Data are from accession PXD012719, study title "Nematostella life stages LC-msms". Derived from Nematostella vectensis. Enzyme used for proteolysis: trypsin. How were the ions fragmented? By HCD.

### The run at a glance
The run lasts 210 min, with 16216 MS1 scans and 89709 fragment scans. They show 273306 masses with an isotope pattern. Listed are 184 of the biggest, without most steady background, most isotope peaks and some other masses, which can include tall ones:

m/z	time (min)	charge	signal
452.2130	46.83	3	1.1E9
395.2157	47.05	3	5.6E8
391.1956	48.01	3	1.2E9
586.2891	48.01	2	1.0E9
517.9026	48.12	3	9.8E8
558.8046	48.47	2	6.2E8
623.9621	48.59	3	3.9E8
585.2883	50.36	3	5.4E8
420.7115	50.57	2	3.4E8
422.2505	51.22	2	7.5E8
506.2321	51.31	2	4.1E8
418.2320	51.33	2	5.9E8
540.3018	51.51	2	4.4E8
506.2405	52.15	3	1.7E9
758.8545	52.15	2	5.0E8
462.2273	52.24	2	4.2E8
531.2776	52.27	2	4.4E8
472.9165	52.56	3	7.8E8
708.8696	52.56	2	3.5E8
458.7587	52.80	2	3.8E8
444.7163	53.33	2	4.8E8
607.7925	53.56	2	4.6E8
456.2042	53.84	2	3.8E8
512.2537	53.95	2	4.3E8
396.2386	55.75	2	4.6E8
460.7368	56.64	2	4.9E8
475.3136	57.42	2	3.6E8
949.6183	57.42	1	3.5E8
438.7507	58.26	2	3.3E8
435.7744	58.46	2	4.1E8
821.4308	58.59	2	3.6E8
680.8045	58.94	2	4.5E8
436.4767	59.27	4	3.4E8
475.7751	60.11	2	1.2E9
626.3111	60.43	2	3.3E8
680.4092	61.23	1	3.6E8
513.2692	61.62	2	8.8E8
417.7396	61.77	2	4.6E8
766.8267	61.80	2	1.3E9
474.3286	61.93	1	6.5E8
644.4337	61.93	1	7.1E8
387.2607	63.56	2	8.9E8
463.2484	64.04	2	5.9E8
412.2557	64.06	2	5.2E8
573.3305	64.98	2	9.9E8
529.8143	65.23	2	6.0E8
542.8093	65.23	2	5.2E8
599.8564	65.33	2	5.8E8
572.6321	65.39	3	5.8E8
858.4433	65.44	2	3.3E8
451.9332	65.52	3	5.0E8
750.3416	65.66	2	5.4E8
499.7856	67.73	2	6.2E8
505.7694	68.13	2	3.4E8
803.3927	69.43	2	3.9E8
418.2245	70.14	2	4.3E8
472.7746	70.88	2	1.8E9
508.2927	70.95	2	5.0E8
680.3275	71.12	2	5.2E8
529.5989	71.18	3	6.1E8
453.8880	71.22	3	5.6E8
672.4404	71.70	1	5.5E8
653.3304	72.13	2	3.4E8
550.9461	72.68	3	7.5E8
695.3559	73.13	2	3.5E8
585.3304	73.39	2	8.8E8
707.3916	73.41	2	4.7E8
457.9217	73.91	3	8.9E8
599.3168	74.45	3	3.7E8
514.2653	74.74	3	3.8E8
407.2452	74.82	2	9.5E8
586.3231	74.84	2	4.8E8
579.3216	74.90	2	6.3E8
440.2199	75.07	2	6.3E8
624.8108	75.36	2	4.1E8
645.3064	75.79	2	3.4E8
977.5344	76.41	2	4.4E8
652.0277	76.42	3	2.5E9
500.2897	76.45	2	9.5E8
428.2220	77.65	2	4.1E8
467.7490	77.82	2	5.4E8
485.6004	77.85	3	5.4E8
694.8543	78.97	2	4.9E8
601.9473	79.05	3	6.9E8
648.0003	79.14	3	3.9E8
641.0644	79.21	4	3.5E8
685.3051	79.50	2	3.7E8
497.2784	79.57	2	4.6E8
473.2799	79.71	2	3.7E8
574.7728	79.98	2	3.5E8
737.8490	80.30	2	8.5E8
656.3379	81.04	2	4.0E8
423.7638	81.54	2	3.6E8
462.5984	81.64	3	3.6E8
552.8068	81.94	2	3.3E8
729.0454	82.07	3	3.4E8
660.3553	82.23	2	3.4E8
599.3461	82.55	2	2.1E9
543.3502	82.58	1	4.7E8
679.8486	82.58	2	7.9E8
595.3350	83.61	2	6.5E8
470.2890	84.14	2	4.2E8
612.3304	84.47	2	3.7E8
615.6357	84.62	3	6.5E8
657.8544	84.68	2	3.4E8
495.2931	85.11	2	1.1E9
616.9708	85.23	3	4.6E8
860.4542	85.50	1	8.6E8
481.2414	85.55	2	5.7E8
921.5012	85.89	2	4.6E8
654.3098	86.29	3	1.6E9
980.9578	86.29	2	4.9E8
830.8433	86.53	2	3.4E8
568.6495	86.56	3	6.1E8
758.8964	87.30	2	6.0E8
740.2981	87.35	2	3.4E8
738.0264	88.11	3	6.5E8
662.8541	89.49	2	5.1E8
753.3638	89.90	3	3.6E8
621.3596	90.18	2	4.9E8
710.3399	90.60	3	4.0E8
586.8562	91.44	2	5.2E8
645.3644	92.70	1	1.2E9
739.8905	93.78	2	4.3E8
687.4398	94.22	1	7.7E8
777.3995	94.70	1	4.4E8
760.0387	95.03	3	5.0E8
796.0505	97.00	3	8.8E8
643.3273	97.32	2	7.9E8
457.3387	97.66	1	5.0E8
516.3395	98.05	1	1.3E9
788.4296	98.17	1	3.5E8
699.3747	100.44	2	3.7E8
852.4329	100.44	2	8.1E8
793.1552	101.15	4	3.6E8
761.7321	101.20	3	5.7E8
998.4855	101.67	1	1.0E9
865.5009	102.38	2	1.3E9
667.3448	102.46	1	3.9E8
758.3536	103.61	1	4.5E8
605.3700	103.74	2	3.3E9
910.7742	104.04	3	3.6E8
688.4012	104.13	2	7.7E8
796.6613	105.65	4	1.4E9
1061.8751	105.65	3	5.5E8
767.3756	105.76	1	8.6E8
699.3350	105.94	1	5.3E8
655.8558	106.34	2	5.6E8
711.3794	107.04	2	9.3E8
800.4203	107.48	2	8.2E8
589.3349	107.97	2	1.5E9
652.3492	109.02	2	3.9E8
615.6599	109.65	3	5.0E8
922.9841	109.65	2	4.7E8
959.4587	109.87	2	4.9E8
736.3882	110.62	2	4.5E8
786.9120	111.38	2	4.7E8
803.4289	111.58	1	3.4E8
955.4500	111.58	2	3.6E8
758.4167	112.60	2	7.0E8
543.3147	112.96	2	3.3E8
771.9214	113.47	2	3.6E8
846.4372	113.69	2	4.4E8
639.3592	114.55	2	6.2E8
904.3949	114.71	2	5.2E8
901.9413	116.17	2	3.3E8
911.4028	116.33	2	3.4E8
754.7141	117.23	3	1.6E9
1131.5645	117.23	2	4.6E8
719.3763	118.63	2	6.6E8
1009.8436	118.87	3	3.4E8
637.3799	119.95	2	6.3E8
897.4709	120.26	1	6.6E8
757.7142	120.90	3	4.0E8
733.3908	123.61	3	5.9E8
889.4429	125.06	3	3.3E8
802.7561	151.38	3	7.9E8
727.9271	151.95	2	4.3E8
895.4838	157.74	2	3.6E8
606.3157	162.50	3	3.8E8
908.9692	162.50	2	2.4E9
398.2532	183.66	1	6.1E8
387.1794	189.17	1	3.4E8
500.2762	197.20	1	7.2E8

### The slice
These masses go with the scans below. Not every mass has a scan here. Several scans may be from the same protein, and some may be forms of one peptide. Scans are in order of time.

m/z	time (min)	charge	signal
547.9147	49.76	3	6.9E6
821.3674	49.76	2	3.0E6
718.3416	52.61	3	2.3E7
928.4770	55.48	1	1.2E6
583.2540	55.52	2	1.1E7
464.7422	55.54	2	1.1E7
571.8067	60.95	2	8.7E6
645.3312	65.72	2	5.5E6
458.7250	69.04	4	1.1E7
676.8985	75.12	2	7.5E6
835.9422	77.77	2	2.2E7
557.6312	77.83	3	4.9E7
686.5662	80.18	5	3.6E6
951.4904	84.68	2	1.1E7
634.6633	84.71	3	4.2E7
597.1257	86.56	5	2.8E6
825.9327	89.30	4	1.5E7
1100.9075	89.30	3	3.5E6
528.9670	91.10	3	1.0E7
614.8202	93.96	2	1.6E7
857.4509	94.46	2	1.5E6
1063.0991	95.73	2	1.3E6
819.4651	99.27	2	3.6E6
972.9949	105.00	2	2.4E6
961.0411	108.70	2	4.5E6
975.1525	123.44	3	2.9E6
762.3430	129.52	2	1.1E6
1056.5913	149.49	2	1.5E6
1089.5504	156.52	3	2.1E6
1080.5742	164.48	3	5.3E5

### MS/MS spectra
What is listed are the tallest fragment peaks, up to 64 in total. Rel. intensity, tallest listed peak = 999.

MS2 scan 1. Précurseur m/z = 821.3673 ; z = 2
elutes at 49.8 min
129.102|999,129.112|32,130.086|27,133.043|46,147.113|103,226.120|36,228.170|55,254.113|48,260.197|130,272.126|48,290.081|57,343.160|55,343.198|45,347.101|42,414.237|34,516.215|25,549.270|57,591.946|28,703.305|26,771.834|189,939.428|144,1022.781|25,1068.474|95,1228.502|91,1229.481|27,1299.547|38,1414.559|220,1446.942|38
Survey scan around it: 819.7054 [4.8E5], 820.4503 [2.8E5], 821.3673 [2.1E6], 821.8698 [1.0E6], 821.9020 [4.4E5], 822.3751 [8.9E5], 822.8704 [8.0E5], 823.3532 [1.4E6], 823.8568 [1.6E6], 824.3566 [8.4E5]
Peak assignments:
129.102 y(1)-H2O
130.086 y(1)-NH3
133.043 immonium C(cam)
147.113 y(1)
228.170 b(2)
260.197 y(2)
290.081 internal C(cam)E
343.198 b(3)
347.101 internal DAC(cam)
414.237 b(4)
549.270 y(4)
703.305 b(6)
771.834 y(13)++
939.428 y(8)
1068.474 y(9)
1228.502 y(10)
1299.547 y(11)
1414.559 y(12)
Shortlist:
  VKDAC(cam)EGTTMC(cam)EIK (very strong, 99%)
Protein: SUEL-type lectin domain-containing protein (NEMVEDRAFT_v1g232014, A7RMJ6)

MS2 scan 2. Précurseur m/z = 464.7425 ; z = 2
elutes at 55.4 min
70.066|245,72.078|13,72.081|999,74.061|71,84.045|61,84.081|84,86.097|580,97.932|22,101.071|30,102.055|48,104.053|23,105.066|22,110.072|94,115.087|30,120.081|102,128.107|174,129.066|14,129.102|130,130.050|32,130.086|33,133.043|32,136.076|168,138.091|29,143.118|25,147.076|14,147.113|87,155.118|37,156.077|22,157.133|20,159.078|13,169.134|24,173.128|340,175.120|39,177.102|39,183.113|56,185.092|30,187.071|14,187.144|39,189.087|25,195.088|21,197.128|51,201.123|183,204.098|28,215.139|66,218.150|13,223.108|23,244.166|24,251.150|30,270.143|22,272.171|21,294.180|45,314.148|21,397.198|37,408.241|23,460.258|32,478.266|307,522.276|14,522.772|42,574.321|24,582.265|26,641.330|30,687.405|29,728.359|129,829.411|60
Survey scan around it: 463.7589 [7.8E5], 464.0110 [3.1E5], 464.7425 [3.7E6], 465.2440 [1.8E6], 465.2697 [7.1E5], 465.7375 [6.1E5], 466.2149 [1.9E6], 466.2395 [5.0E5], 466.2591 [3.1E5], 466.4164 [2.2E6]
Peak assignments:
70.066 immonium P
72.081 immonium V
74.061 immonium T
84.081 immonium K-NH3
120.081 immonium F
129.102 y(1)-H2O
130.086 y(1)-NH3
136.076 immonium Y
147.113 y(1)
173.128 a(2)
183.113 b(2)-H2O
185.092 internal PS
189.087 internal TS
201.123 b(2)
270.143 b(3)-H2O
294.180 y(2)
460.258 y(4)-H2O
478.266 y(4)
641.330 y(5)
728.359 y(6)
829.411 y(7)
Shortlist:
  VTSYPSFK (very strong, 99%)
Protein: DJ-1/PfpI domain-containing protein (NEMVEDRAFT_v1g190290, A7SJ12)

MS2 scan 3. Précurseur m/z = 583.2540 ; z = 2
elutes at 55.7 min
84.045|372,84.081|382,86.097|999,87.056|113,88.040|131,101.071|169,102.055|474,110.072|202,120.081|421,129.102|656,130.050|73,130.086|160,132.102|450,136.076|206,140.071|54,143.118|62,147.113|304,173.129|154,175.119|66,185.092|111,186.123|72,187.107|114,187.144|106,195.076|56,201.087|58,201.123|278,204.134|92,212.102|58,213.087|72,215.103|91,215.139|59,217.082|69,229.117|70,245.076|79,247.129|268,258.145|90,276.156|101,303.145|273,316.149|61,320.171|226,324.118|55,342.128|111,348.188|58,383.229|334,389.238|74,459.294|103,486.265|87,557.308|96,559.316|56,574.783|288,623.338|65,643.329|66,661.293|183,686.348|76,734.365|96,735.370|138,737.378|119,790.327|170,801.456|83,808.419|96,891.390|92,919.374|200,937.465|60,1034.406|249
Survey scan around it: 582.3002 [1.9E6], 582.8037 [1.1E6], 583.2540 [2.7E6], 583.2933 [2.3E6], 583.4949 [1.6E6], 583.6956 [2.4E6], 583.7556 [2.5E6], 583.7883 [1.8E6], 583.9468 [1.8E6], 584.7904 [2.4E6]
Peak assignments: none made
Shortlist: unassigned

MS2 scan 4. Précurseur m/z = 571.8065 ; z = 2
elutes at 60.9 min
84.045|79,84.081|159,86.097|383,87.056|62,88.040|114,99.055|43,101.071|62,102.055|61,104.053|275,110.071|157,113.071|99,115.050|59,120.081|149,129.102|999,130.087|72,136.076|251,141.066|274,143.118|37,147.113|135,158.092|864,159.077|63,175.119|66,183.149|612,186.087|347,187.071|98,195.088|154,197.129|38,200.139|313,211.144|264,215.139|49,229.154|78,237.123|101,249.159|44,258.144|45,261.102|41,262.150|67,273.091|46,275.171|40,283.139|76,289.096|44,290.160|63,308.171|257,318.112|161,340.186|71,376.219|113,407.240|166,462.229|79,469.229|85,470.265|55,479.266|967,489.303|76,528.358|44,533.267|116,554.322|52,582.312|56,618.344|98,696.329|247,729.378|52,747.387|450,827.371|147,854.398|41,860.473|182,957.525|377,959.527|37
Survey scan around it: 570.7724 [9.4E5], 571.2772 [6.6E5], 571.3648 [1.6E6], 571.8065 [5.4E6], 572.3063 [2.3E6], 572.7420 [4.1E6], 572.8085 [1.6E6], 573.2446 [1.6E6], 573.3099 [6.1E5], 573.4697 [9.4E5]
Peak assignments:
84.045 immonium E-H2O
84.081 immonium K-NH3
86.097 immonium L/I
87.056 a(1)
101.071 immonium Q
102.055 immonium E
129.102 y(1)-H2O
130.087 y(1)-NH3
147.113 y(1)
158.092 a(2)
183.149 internal PI-CO
186.087 b(2)
197.129 internal LT-H2O
211.144 internal PI
215.139 internal LT
258.144 y(2)-NH3
275.171 y(2)
283.139 b(3)
340.186 internal PIE
376.219 y(3)
469.229 internal PIEE
470.265 y(8)-H2O++
479.266 y(8)++
489.303 y(4)
582.312 internal PIEEL
618.344 y(5)
729.378 y(6)-H2O
747.387 y(6)
860.473 y(7)
957.525 y(8)
Shortlist:
  NAPIEELTQK (very strong, 99%)
Protein: Phosphotriesterase-related protein (v1g177083, A7RFA1)
Looks chimeric with: DAMMYAAESR [z=2] - y(1) 175.119, b(2) 187.071, y(2) 262.150, b(3) 318.112, y(4) 462.229, y(5) 533.267, y(6) 696.329, y(7) 827.371

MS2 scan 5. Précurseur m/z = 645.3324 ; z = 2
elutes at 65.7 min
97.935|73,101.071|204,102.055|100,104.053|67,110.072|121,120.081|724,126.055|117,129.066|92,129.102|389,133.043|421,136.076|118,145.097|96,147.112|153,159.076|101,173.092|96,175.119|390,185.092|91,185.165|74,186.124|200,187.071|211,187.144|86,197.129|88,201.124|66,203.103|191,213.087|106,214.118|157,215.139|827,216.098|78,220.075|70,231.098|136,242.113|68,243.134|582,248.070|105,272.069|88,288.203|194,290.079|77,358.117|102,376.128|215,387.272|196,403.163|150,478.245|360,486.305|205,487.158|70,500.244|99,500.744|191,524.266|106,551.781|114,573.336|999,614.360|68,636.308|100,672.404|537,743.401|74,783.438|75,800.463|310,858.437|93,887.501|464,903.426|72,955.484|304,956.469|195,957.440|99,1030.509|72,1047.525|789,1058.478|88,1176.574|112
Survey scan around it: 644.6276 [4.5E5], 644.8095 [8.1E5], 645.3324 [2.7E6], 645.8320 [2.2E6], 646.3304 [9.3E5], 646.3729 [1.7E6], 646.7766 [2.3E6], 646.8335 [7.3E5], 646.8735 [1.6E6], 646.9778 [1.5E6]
Peak assignments:
101.071 immonium Q
102.055 immonium E
133.043 immonium C(cam)
159.076 internal GE-CO
175.119 y(1)
187.071 internal GE
215.139 a(2)
216.098 internal SQ
220.075 internal C(cam)S-CO
243.134 b(2)
248.070 internal C(cam)S
272.069 internal EC(cam)-H2O
288.203 y(2)
290.079 internal EC(cam)
358.117 internal C(cam)SQ-H2O
376.128 internal C(cam)SQ
387.272 y(3)
403.163 b(3)
524.266 y(9)++
573.336 y(5)
672.404 y(6)
783.438 y(7)-NH3
800.463 y(7)
887.501 y(8)
1047.525 y(9)
1176.574 y(10)
Shortlist:
  IEC(cam)SQVGEVLR (very strong, 99%)
Protein: EF-hand domain-containing protein (NEMVEDRAFT_v1g94546, A7RV39)

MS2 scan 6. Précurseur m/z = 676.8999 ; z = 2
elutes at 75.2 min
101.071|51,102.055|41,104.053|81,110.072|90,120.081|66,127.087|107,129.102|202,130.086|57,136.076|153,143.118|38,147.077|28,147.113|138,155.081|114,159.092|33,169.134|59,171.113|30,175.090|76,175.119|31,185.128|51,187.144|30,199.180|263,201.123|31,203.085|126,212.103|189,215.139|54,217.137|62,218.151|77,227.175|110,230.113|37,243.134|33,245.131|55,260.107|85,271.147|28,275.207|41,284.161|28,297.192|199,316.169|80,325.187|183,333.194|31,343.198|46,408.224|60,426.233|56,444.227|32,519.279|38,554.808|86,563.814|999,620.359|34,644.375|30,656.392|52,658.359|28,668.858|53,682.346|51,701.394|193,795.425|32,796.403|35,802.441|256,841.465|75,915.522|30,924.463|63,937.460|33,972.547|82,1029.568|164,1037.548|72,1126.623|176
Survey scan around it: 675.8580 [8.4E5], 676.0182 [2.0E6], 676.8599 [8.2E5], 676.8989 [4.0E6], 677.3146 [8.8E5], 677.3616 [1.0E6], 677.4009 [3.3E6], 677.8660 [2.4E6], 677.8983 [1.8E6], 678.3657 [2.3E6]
Peak assignments:
101.071 immonium Q
127.087 internal PG-CO
129.102 y(1)-H2O
130.086 y(1)-NH3
143.118 internal GL-CO
147.113 y(1)
155.081 internal PG
171.113 internal GL
185.128 internal LA
187.144 internal LT-CO
199.180 a(2)
201.123 y(2)-NH3
212.103 internal PGG
215.139 internal LT
218.151 y(2)
227.175 b(2)
230.113 internal TGA
325.187 internal LPGG
343.198 internal LTGA
426.233 internal PGGLT
554.808 y(12)-H2O++
563.814 y(12)++
620.359 y(13)++
644.375 y(6)
701.394 y(7)
802.441 y(8)
915.522 y(9)
972.547 y(10)
1029.568 y(11)
1126.623 y(12)
Shortlist:
  ILPGGLTGAQNLAK (very strong, 99%)
Protein: DJ-1/PfpI domain-containing protein (NEMVEDRAFT_v1g190290, A7SJ12)

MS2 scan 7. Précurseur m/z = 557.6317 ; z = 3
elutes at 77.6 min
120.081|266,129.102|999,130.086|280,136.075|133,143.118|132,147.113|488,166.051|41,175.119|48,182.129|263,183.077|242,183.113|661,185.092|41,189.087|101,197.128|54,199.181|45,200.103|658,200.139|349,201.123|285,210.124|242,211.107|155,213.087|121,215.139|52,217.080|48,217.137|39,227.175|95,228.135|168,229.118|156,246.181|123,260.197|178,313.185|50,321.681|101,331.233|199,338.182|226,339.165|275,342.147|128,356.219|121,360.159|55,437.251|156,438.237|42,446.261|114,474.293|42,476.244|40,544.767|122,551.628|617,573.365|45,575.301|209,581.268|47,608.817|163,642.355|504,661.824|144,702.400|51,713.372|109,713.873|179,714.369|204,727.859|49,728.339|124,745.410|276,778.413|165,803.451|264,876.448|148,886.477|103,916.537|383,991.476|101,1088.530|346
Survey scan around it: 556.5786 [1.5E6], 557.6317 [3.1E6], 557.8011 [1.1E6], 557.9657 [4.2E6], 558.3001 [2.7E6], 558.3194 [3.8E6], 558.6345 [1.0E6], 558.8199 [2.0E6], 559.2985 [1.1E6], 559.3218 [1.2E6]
Peak assignments:
129.102 y(1)-H2O
130.086 y(1)-NH3
147.113 y(1)
185.092 internal PD-CO
200.139 a(2)
210.124 b(2)-H2O
211.107 b(2)-NH3
213.087 internal PD
228.135 b(2)
260.197 y(2)
331.233 y(3)
338.182 b(3)-H2O
339.165 b(3)-NH3
437.251 b(4)-H2O
438.237 b(4)-NH3
446.261 y(4)
544.767 y(10)++
551.628 p-H2O+++
575.301 y(5)
608.817 y(11)++
661.824 b(12)-H2O++
713.372 y(13)-H2O++
713.873 y(13)-NH3++
714.369 y(13)-NH3++ M+1
745.410 y(7)
778.413 b(7)-NH3
876.448 y(8)
991.476 y(9)
1088.530 y(10)
Shortlist:
  QVQVKPDMGLEDALK (very strong, 99%)
Protein: DJ-1/PfpI domain-containing protein (NEMVEDRAFT_v1g190290, A7SJ12)

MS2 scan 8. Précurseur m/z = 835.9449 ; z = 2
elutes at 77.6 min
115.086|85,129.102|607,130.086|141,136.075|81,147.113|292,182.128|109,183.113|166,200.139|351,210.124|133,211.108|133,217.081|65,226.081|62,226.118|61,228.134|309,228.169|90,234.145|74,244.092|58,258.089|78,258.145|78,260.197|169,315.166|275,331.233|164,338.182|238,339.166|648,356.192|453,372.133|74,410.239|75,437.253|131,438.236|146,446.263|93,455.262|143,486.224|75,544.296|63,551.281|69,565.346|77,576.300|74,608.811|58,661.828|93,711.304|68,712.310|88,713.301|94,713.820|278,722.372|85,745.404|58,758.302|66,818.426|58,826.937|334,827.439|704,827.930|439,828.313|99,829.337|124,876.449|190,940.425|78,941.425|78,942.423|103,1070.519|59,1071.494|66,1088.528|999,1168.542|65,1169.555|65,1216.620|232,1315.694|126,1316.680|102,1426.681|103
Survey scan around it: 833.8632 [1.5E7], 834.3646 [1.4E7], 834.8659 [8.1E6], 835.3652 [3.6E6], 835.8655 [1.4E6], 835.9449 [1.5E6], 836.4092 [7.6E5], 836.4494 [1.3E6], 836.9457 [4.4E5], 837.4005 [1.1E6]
Same neutral mass as scan 7, in a different charge state and at about the same time. Recurring here: that scan's y(1), y(2), y(3), y(4), y(7), y(8), y(10) and y(11)++.
Peak assignments:
129.102 y(1)-H2O
130.086 y(1)-NH3
147.113 y(1)
200.139 a(2)
210.124 b(2)-H2O
211.108 b(2)-NH3
228.134 b(2)
228.169 internal VK
260.197 y(2)
331.233 y(3)
338.182 b(3)-H2O
339.166 b(3)-NH3
356.192 b(3)
437.253 b(4)-H2O
438.236 b(4)-NH3
446.263 y(4)
455.262 b(4)
565.346 b(5)-H2O
608.811 y(11)++
661.828 b(12)-H2O++
722.372 y(13)++
745.404 y(7)
826.937 p-H2O++
827.439 p-NH3++
876.449 y(8)
1070.519 y(10)-H2O
1071.494 y(10)-NH3
1088.528 y(10)
1216.620 y(11)
1315.694 y(12)
Shortlist:
  QVQVKPDMGLEDALK (very strong, 99%)
Protein: DJ-1/PfpI domain-containing protein (NEMVEDRAFT_v1g190290, A7SJ12)

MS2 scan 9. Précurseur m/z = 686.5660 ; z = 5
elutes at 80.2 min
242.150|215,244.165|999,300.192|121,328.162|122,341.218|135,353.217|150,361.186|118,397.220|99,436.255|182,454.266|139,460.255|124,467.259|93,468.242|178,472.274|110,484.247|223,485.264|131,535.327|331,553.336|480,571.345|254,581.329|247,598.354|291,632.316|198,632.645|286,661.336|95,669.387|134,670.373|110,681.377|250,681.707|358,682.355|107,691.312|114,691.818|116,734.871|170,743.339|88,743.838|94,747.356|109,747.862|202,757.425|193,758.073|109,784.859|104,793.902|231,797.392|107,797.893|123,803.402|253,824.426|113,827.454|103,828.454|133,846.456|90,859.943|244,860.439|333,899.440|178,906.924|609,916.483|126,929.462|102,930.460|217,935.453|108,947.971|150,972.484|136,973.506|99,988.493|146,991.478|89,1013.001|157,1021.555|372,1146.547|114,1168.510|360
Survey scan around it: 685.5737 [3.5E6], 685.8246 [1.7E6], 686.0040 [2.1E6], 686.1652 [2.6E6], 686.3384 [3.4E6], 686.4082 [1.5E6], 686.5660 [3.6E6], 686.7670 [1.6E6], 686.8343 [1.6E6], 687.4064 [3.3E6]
Peak assignments:
681.377 y(18)+++
681.707 y(18)+++ M+1
734.871 y(13)++
757.425 b(8)
803.402 y(14)++
824.426 y(23)+++
827.454 y(7)
828.454 b(9)
846.456 b(18)-NH3++
859.943 y(15)++
860.439 y(15)++ M+1
916.483 y(16)++
1021.555 y(18)++
Shortlist:
  KSLQASAAAQAETGAPLIIHPGRDESAPEEIIR picked at isotope +2 (strong, 90%)
Protein: Phosphotriesterase-related protein (v1g177083, A7RFA1)

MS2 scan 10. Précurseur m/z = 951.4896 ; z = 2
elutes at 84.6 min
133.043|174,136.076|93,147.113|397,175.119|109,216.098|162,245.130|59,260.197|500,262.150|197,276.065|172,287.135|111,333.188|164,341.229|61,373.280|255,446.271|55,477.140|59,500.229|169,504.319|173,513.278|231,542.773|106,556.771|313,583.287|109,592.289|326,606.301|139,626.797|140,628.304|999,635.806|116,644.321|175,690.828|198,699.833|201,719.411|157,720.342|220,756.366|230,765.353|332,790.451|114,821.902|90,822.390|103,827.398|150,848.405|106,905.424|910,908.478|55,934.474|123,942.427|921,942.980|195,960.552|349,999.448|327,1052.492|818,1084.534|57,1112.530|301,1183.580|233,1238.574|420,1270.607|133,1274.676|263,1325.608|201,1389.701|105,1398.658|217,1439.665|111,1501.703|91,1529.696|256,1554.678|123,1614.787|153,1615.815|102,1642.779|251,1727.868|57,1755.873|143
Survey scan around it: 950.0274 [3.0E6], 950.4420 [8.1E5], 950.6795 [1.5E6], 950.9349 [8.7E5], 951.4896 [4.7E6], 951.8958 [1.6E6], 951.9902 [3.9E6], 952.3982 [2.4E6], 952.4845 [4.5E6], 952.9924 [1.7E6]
Peak assignments:
147.113 y(1)
216.098 internal SQ
245.130 internal ML
260.197 y(2)
287.135 internal ASQ
341.229 b(3)
373.280 y(3)
500.229 b(11)++
504.319 y(4)
513.278 b(5)
556.771 b(12)++
583.287 b(13)-H2O++
592.289 b(13)++
626.797 b(14)-H2O++
628.304 b(6)
635.806 b(14)++
690.828 b(15)-H2O++
699.833 b(15)++
719.411 y(6)
756.366 b(8)
765.353 b(16)++
790.451 y(7)
821.902 b(17)++
827.398 b(9)
942.427 b(10)
942.980 p-NH3++
960.552 y(9)
999.448 b(11)
1084.534 a(12)
1112.530 b(12)
1183.580 b(13)
1270.607 b(14)
1274.676 y(13)
1389.701 y(14)
1398.658 b(15)
1501.703 a(16)
1529.696 b(16)
1614.787 a(17)
1642.779 b(17)
1727.868 a(18)
1755.873 b(18)
Shortlist:
  AIRGDDGAADGLASQMLLK (very strong, 99%)
Protein: DJ-1/PfpI domain-containing protein (NEMVEDRAFT_v1g190290, A7SJ12)

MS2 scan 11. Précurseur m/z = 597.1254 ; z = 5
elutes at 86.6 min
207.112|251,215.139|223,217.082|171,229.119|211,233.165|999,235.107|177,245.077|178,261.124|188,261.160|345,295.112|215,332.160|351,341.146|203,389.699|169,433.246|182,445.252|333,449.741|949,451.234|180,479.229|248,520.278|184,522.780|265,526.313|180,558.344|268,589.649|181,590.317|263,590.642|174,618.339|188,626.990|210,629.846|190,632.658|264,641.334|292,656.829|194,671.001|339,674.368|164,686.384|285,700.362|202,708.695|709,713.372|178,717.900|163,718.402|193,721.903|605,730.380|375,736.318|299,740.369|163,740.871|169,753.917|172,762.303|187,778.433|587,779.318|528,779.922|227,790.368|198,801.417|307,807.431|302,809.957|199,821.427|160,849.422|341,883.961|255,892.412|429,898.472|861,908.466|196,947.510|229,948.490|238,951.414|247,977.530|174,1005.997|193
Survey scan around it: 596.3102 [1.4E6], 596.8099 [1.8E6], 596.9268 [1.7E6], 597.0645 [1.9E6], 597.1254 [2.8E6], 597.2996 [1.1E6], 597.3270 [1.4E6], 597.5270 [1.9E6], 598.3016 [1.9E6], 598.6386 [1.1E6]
Peak assignments:
207.112 y(3)++
389.699 y(6)++
522.780 y(9)-NH3++
526.313 y(4)
589.649 y(15)+++
632.658 y(16)+++
641.334 y(5)
671.001 y(17)+++
708.695 y(18)+++
849.422 y(7)
883.961 y(15)++
948.490 y(16)++
1005.997 y(17)++
Shortlist:
  IQDIKFLLDEGYEDKIVIAHDIHTR (strong, 90%)
Protein: Phosphotriesterase-related protein (v1g177083, A7RFA1)

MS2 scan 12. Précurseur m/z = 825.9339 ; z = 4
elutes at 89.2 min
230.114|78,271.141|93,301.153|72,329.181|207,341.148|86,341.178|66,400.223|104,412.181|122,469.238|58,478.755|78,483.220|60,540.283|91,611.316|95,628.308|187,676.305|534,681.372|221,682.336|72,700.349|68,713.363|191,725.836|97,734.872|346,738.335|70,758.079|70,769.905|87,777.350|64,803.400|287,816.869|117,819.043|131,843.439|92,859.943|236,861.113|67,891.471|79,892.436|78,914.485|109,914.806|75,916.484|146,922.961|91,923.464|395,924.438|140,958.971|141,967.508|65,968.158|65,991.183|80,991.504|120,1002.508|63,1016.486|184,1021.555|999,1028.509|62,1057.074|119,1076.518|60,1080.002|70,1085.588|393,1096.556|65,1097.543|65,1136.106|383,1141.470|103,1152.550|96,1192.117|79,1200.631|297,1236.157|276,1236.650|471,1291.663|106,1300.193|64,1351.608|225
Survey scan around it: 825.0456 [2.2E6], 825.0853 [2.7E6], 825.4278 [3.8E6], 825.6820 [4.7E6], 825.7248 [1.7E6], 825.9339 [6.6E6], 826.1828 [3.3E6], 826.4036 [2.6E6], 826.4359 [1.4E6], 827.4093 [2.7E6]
Peak assignments:
230.114 internal ASA
271.141 internal AAQ
301.153 internal ASAA
329.181 b(3)
400.223 b(4)
469.238 b(5)-H2O
540.283 b(6)-H2O
611.316 y(16)+++
681.372 y(18)+++
700.349 b(8)
734.872 y(13)++
803.400 y(14)++
859.943 y(15)++
914.485 y(8)
916.484 y(16)++
1021.555 y(18)++
1028.509 b(11)
1057.074 y(19)++
1085.588 y(20)++
1136.106 y(21)++
1192.117 y(22)-NH3++
1200.631 y(22)++
1236.157 y(23)++
1236.650 b(25)++
1291.663 y(24)-NH3++
1300.193 y(24)++
Shortlist:
  SLQASAAAQAETGAPLIIHPGRDESAPEEIIR picked at isotope +2 (strong, 90%)
Protein: Phosphotriesterase-related protein (v1g177083, A7RFA1)

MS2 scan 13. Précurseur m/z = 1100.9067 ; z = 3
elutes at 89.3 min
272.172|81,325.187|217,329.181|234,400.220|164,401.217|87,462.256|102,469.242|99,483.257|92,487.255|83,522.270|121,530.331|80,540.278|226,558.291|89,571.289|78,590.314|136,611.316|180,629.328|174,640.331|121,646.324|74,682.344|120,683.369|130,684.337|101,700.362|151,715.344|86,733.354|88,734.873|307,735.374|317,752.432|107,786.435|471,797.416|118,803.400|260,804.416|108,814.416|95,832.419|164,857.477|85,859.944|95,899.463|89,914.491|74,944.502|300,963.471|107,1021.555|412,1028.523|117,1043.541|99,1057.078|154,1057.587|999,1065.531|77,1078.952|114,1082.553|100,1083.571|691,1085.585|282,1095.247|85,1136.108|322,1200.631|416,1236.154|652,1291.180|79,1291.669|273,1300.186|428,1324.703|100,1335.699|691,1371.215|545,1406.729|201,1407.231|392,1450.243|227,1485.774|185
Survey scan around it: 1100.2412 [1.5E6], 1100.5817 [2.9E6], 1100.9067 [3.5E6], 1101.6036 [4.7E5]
Peak assignments:
329.181 b(3)
400.220 b(4)
469.242 b(5)-H2O
487.255 b(5)
522.270 y(9)++
530.331 y(4)
540.278 b(6)-H2O
558.291 b(6)
611.316 b(7)-H2O
629.328 b(7)
682.344 b(8)-H2O
700.362 b(8)
734.873 y(13)++
735.374 y(13)++ M+1
803.400 y(14)++
859.944 y(15)++
899.463 b(10)
914.491 y(8)
1021.555 y(18)++
1043.541 y(9)
1057.078 y(19)++
1057.587 y(19)++ M+1
1085.585 y(20)++
1136.108 y(21)++
1200.631 y(22)++
1236.154 y(23)++
1291.180 y(24)-H2O++
1291.669 y(24)-NH3++
1300.186 y(24)++
1335.699 y(25)++
1371.215 y(26)++
1406.729 y(27)++
1407.231 y(27)++ M+1
1450.243 y(28)++
1485.774 y(29)++
Shortlist:
  SLQASAAAQAETGAPLIIHPGRDESAPEEIIR picked at isotope +2 (very strong, 99%)
Protein: Phosphotriesterase-related protein (v1g177083, A7RFA1)

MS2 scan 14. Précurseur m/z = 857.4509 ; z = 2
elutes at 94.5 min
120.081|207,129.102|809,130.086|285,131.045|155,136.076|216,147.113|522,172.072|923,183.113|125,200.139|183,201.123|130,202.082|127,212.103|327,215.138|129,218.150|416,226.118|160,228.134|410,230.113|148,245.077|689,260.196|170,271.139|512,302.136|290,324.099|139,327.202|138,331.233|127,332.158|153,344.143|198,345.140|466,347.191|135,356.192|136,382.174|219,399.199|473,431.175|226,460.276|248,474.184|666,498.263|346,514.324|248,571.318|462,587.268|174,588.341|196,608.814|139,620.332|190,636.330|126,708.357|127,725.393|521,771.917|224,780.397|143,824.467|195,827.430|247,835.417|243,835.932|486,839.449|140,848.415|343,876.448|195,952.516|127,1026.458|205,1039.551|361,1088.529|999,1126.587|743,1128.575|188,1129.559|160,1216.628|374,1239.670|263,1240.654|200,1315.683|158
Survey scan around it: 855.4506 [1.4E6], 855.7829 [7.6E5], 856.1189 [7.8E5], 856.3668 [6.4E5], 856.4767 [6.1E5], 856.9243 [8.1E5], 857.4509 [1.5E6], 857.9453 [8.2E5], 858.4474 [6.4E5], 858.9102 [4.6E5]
Against scan 8, the neutral mass is about 43.01 Da heavier. The peaks in common include scan 8's y(1), y(2), y(3), y(8), y(10), y(11), y(11)++ and y(12). Shifted by that mass: scan 8's b(2) to 271.139, b(3) to 399.199, b(4) to 498.263.
Peak assignments:
129.102 y(1)-H2O
130.086 y(1)-NH3
147.113 y(1)
172.072 b(1)
260.196 y(2)
271.139 b(2)
327.202 internal VQV
331.233 y(3)
382.174 b(3)-NH3
399.199 b(3)
498.263 b(4)
608.814 y(11)++
771.917 y(14)++
876.448 y(8)
1088.529 y(10)
1216.628 y(11)
1315.683 y(12)
Shortlist:
  (carb)-QVQVKPDMGLEDALK (strong, 90%)
Protein: DJ-1/PfpI domain-containing protein (NEMVEDRAFT_v1g190290, A7SJ12)

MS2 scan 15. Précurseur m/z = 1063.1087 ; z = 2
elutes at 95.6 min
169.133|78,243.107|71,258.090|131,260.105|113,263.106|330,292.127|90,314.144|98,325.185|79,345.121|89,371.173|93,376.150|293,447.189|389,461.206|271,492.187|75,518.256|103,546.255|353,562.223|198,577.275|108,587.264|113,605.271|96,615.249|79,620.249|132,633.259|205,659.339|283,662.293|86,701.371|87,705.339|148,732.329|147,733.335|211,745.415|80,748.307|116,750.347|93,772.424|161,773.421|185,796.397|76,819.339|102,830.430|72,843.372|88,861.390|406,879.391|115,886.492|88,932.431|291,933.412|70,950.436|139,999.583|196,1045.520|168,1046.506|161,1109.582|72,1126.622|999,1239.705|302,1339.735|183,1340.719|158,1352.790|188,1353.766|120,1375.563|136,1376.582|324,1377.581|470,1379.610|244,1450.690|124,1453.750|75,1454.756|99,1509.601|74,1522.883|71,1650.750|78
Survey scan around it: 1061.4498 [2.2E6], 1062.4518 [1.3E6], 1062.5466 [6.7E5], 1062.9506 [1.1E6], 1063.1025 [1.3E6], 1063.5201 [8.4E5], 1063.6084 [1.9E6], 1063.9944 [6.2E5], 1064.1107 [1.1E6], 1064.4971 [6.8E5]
Peak assignments:
773.421 b(7)
886.492 b(8)
999.583 b(9)
1109.582 y(12)-NH3
1126.622 y(12)
1239.705 y(13)
1352.790 y(14)
1522.883 y(16)
Shortlist:
  KVPYDAVILPGGLTGAQNLAK (weak, 60%)
Protein: DJ-1/PfpI domain-containing protein (NEMVEDRAFT_v1g190290, A7SJ12), if the peptide is right

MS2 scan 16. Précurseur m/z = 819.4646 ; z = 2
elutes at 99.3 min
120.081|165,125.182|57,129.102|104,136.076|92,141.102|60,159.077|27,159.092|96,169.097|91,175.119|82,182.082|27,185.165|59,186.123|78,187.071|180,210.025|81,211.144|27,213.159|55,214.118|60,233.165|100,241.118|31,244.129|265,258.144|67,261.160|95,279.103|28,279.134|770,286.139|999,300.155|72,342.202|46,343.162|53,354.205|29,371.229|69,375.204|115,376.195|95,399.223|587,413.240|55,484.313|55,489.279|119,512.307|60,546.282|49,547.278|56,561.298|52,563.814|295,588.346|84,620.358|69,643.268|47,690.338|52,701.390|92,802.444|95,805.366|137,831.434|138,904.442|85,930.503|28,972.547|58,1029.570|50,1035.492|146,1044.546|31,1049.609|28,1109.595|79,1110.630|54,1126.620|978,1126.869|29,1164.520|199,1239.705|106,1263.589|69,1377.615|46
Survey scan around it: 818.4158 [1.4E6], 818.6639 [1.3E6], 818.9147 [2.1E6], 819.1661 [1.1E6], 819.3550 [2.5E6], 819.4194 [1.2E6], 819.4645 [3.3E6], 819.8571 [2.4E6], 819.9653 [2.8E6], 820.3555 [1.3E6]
Compared with scan 6, this peptide measures about 285.13 Da heavier. Shared peaks include scan 6's y(7), y(8), y(10), y(11), y(12), y(12)++ and y(13)++. Moved by the same mass: that scan's b(2) to 512.307 (b(5) here).
Peak assignments:
129.102 y(1)-H2O
159.077 a(2)
185.165 internal VI-CO
187.071 b(2)
211.144 internal LP
213.159 internal VI
258.144 a(3)
286.139 b(3)
371.229 a(4)
399.223 b(4)
484.313 a(5)
512.307 b(5)
563.814 y(12)++
620.358 y(13)++
701.390 y(7)
802.444 y(8)
972.547 y(10)
1029.570 y(11)
1109.595 y(12)-NH3
1126.620 y(12)
1239.705 y(13)
Shortlist:
  DAVILPGGLTGAQNLAK (very strong, 99%)
Protein: DJ-1/PfpI domain-containing protein (NEMVEDRAFT_v1g190290, A7SJ12)

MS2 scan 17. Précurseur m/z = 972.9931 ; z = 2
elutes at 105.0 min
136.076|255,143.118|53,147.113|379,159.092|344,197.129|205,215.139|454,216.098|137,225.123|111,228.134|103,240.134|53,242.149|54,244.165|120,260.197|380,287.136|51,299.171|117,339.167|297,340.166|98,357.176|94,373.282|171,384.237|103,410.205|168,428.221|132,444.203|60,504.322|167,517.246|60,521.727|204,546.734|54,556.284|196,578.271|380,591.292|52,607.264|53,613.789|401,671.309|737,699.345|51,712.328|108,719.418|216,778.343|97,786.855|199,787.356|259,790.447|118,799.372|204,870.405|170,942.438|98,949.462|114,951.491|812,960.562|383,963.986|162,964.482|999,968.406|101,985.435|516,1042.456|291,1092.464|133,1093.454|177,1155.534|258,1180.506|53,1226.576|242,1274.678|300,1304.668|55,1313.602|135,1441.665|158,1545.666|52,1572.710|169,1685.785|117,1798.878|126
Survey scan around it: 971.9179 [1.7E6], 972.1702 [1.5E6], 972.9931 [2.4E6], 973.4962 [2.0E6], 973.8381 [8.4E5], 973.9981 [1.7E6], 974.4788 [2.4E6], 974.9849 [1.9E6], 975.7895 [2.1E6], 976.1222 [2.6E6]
Peak assignments:
147.113 y(1)
216.098 internal SQ
228.134 b(2)
242.149 internal GLA
260.197 y(2)
287.136 internal ASQ
357.176 internal ADGL
373.282 y(3)
384.237 b(3)
504.322 y(4)
521.727 b(11)++
556.284 b(5)
578.271 b(12)++
613.789 b(13)++
671.309 b(6)
712.328 b(15)-H2O++
719.418 y(6)
778.343 b(16)-NH3++
786.855 b(16)++
787.356 b(16)++ M+1
790.447 y(7)
799.372 b(8)
870.405 b(9)
960.562 y(9)
963.986 p-H2O++
964.482 p-NH3++
968.406 b(10)-NH3
985.435 b(10)
1042.456 b(11)
1155.534 b(12)
1226.576 b(13)
1274.678 y(13)
1313.602 b(14)
1441.665 b(15)
1572.710 b(16)
1685.785 b(17)
1798.878 b(18)
Shortlist:
  (carb)-AIRGDDGAADGLASQMLLK (weak, 45%)
Protein: DJ-1/PfpI domain-containing protein (NEMVEDRAFT_v1g190290, A7SJ12), if the peptide is right

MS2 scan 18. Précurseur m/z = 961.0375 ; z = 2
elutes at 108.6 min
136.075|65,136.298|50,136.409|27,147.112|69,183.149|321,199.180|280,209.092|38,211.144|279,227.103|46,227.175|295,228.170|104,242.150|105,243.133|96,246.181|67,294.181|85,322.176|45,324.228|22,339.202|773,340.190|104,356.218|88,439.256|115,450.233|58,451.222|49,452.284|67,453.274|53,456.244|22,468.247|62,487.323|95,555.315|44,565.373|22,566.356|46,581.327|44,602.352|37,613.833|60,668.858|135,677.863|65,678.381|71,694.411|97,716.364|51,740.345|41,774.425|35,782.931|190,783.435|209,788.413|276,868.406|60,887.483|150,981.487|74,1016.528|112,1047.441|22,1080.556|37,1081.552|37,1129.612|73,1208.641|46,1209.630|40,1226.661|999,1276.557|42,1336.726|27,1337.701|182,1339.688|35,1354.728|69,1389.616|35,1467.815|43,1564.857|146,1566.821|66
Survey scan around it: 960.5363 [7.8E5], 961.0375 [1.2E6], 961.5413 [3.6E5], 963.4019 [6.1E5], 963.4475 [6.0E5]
Peak assignments: none made
Shortlist: unidentified

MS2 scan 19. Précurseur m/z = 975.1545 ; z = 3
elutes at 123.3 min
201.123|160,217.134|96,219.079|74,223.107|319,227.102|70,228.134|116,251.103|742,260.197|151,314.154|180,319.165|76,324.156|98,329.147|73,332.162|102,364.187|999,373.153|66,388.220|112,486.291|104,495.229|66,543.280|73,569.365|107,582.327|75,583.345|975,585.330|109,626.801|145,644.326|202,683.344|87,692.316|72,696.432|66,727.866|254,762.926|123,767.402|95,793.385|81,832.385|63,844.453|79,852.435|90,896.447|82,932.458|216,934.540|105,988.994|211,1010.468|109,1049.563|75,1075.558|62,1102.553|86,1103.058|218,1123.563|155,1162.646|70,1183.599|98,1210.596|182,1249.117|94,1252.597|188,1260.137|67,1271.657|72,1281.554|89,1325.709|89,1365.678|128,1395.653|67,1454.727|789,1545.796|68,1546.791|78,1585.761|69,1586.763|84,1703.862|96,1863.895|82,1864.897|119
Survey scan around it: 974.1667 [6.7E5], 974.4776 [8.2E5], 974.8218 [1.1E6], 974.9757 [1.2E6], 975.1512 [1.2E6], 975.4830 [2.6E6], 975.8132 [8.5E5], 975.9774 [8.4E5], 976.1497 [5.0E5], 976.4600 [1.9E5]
Peak assignments:
201.123 b(2)
260.197 y(2)
314.154 b(3)-H2O
324.156 internal PPE
329.147 internal DVN
332.162 b(3)
486.291 y(4)
583.345 y(5)
696.432 y(6)
832.385 b(8)
852.435 y(15)++
932.458 y(16)++
934.540 y(8)
988.994 y(17)++
1049.563 y(9)
1102.553 y(19)++
1103.058 y(19)++ M+1
1162.646 y(10)
1260.137 y(22)++
1325.709 y(11)
1545.796 y(13)
1546.791 y(13) M+1
1703.862 y(15)
1863.895 y(16)
1864.897 y(16) M+1
Shortlist:
  ISMATDVNIIC(cam)GTGYYLDHTLPPEIK picked at isotope +2 (very strong, 99%)
Protein: Phosphotriesterase-related protein (v1g177083, A7RFA1)

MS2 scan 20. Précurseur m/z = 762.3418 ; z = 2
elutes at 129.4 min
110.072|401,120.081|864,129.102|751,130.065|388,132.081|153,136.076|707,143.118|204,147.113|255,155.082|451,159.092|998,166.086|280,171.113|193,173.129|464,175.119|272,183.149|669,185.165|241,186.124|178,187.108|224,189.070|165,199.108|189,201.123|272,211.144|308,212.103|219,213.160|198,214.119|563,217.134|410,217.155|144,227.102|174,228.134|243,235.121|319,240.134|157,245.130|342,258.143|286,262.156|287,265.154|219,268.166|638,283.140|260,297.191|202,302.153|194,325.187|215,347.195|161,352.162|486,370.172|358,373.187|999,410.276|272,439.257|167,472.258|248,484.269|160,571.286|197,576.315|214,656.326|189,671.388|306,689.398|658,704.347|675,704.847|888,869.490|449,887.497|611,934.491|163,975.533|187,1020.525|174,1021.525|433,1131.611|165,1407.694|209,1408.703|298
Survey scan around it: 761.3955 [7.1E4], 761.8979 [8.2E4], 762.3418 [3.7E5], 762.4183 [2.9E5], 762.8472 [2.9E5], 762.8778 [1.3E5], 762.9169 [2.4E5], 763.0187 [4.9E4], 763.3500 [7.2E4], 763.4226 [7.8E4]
Peak assignments: none made
Shortlist: none found

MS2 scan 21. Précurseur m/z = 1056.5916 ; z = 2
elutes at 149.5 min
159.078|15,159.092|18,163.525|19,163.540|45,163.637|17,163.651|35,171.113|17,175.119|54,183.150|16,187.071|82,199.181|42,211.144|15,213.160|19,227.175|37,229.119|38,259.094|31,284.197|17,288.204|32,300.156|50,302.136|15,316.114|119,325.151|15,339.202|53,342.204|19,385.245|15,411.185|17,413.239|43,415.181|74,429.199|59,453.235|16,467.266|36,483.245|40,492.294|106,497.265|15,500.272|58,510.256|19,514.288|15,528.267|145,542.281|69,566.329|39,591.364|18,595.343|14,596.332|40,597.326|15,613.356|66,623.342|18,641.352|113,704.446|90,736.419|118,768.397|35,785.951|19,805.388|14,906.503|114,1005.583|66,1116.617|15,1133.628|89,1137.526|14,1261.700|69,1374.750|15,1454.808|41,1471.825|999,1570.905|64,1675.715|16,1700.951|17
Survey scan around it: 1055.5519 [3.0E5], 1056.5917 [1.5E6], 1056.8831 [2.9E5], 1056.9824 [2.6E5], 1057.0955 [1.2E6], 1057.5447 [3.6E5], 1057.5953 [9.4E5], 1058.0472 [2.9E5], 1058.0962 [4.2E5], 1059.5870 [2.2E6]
Peak assignments:
159.078 internal GE-CO
171.113 internal LG
175.119 y(1)
183.150 internal PL-CO
187.071 internal GE
199.181 a(2)
211.144 internal PL
213.160 internal IV
227.175 b(2)
229.119 internal EV
259.094 internal EE
284.197 b(3)
288.204 y(2)
300.156 internal LGE
302.136 internal VSD
316.114 internal GEE
339.202 internal PLQ
385.245 a(4)
413.239 b(4)
415.181 internal GEEV
429.199 internal LGEE
492.294 y(4)
514.288 a(5)
542.281 b(5)
566.329 internal PLQQV
591.364 y(5)
613.356 a(6)
623.342 b(6)-H2O
641.352 b(6)
704.446 y(6)
736.419 y(13)++
785.951 y(14)++
906.503 y(8)
1005.583 y(9)
1116.617 y(10)-NH3
1133.628 y(10)
1261.700 y(11)
1454.808 y(13)-NH3
1471.825 y(13)
1570.905 y(14)
Shortlist:
  LLGEEVPLQQVSDIVGFLR (very strong, 99%)
Protein: Protein farnesyltransferase subunit beta (NEMVEDRAFT_v1g161979, A7RRP9)

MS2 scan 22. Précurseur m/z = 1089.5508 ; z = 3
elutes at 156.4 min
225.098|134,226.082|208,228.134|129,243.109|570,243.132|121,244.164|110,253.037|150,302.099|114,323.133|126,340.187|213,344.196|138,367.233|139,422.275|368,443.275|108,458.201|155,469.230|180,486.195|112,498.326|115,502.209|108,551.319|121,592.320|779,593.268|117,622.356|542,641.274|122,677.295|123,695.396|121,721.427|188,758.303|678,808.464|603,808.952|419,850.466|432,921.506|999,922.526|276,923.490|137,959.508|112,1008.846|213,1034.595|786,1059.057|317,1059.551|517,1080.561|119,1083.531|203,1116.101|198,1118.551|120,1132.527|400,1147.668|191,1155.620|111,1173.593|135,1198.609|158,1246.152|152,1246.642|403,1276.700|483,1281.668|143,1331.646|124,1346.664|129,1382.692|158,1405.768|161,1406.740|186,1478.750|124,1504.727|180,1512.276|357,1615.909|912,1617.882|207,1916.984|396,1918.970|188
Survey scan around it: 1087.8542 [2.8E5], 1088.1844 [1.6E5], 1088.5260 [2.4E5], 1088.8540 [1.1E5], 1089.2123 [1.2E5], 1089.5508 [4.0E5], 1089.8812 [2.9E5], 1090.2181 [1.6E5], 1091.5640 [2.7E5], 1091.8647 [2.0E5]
Peak assignments:
225.098 b(2)-H2O
226.082 b(2)-NH3
228.134 internal NL
243.109 b(2)
243.132 internal LE
302.099 internal GDE
323.133 b(3)-NH3
340.187 internal EPL
422.275 y(3)
469.230 internal EPLE
486.195 b(4)-NH3
551.319 y(4)
622.356 y(5)
695.396 internal PLEEII
721.427 y(6)
758.303 b(7)-NH3
808.464 y(14)++
850.466 y(7)
921.506 y(8)
1034.595 y(9)
1059.057 y(19)++
1059.551 y(19)++ M+1
1083.531 p-NH3+++
1147.668 y(10)
1246.152 y(22)++
1276.700 y(11)
1281.668 y(23)++
1331.646 b(12)-H2O
1405.768 y(12)
1512.276 y(27)++
1615.909 y(14)
1916.984 y(17)
Shortlist:
  QNPYSNAFNLSLGDEPLEEIIAEVAEFKK picked at isotope +1 (very strong, 98%)
Protein: Phosphotriesterase-related protein (v1g177083, A7RFA1)

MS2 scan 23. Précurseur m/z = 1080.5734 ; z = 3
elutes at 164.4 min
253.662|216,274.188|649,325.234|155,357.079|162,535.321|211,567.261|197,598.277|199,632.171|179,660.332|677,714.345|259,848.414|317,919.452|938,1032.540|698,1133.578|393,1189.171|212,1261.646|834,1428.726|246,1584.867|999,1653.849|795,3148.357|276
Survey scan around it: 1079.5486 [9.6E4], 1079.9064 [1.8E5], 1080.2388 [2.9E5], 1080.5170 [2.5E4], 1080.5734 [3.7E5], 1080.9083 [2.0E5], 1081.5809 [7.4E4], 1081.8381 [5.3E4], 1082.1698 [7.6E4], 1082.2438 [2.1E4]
Peak assignments: none made
Shortlist: no reliable match

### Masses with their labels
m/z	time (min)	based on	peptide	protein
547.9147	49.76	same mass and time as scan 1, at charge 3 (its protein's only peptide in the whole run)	VKDAC(cam)EGTTMC(cam)EIK	SUEL-type lectin domain-containing protein (A7RMJ6) (rests on one peptide)
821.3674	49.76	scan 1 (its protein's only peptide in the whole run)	VKDAC(cam)EGTTMC(cam)EIK	SUEL-type lectin domain-containing protein (A7RMJ6) (rests on one peptide)
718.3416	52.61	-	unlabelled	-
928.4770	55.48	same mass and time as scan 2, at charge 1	VTSYPSFK	DJ-1/PfpI domain-containing protein (A7SJ12)
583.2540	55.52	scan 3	unlabelled	-
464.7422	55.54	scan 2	VTSYPSFK	DJ-1/PfpI domain-containing protein (A7SJ12)
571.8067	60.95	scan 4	NAPIEELTQK	v1g177083
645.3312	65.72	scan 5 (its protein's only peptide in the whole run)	IEC(cam)SQVGEVLR	EF-hand domain-containing protein (A7RV39) (rests on one peptide)
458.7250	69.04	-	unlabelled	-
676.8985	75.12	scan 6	ILPGGLTGAQNLAK	DJ-1/PfpI domain-containing protein (A7SJ12)
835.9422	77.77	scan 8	QVQVKPDMGLEDALK	DJ-1/PfpI domain-containing protein (A7SJ12)
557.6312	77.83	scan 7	QVQVKPDMGLEDALK	DJ-1/PfpI domain-containing protein (A7SJ12)
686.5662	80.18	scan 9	KSLQASAAAQAETGAPLIIHPGRDESAPEEIIR picked at isotope +2	v1g177083
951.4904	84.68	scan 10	AIRGDDGAADGLASQMLLK	DJ-1/PfpI domain-containing protein (A7SJ12)
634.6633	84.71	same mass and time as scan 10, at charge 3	AIRGDDGAADGLASQMLLK	DJ-1/PfpI domain-containing protein (A7SJ12)
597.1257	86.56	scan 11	IQDIKFLLDEGYEDKIVIAHDIHTR	v1g177083
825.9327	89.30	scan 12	SLQASAAAQAETGAPLIIHPGRDESAPEEIIR picked at isotope +2	v1g177083
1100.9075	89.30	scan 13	SLQASAAAQAETGAPLIIHPGRDESAPEEIIR picked at isotope +2	v1g177083
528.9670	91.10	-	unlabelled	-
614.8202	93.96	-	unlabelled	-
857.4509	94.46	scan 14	(carb)-QVQVKPDMGLEDALK	DJ-1/PfpI domain-containing protein (A7SJ12)
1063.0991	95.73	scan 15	KVPYDAVILPGGLTGAQNLAK (uncertain)	DJ-1/PfpI domain-containing protein (A7SJ12), if the peptide is right
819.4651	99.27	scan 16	DAVILPGGLTGAQNLAK	DJ-1/PfpI domain-containing protein (A7SJ12)
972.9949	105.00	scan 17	(carb)-AIRGDDGAADGLASQMLLK (only a guess)	DJ-1/PfpI domain-containing protein (A7SJ12), if the peptide is right
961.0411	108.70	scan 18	unlabelled	-
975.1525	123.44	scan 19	ISMATDVNIIC(cam)GTGYYLDHTLPPEIK picked at isotope +2	v1g177083
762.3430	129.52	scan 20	unlabelled	-
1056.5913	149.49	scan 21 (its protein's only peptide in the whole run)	LLGEEVPLQQVSDIVGFLR	Protein farnesyltransferase subunit beta (A7RRP9) (rests on one peptide)
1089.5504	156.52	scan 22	QNPYSNAFNLSLGDEPLEEIIAEVAEFKK picked at isotope +1	v1g177083
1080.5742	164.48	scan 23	unlabelled	-

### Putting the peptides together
- Scans 2, 6, 7, 8, 10, 14 and 16: 5 peptides of DJ-1/PfpI domain-containing protein (NEMVEDRAFT_v1g190290, A7SJ12). These scans cover residues 52-66, 71-87, 126-133 and 174-192 of its 192 residues. Scans 15 and 17 may belong here too.
- Scans 4, 9, 11, 12, 13, 19 and 22: 6 peptides of Phosphotriesterase-related protein (v1g177083, A7RFA1). These scans cover residues 62-90, 114-149, 183-215 and 279-303 of its 350 residues.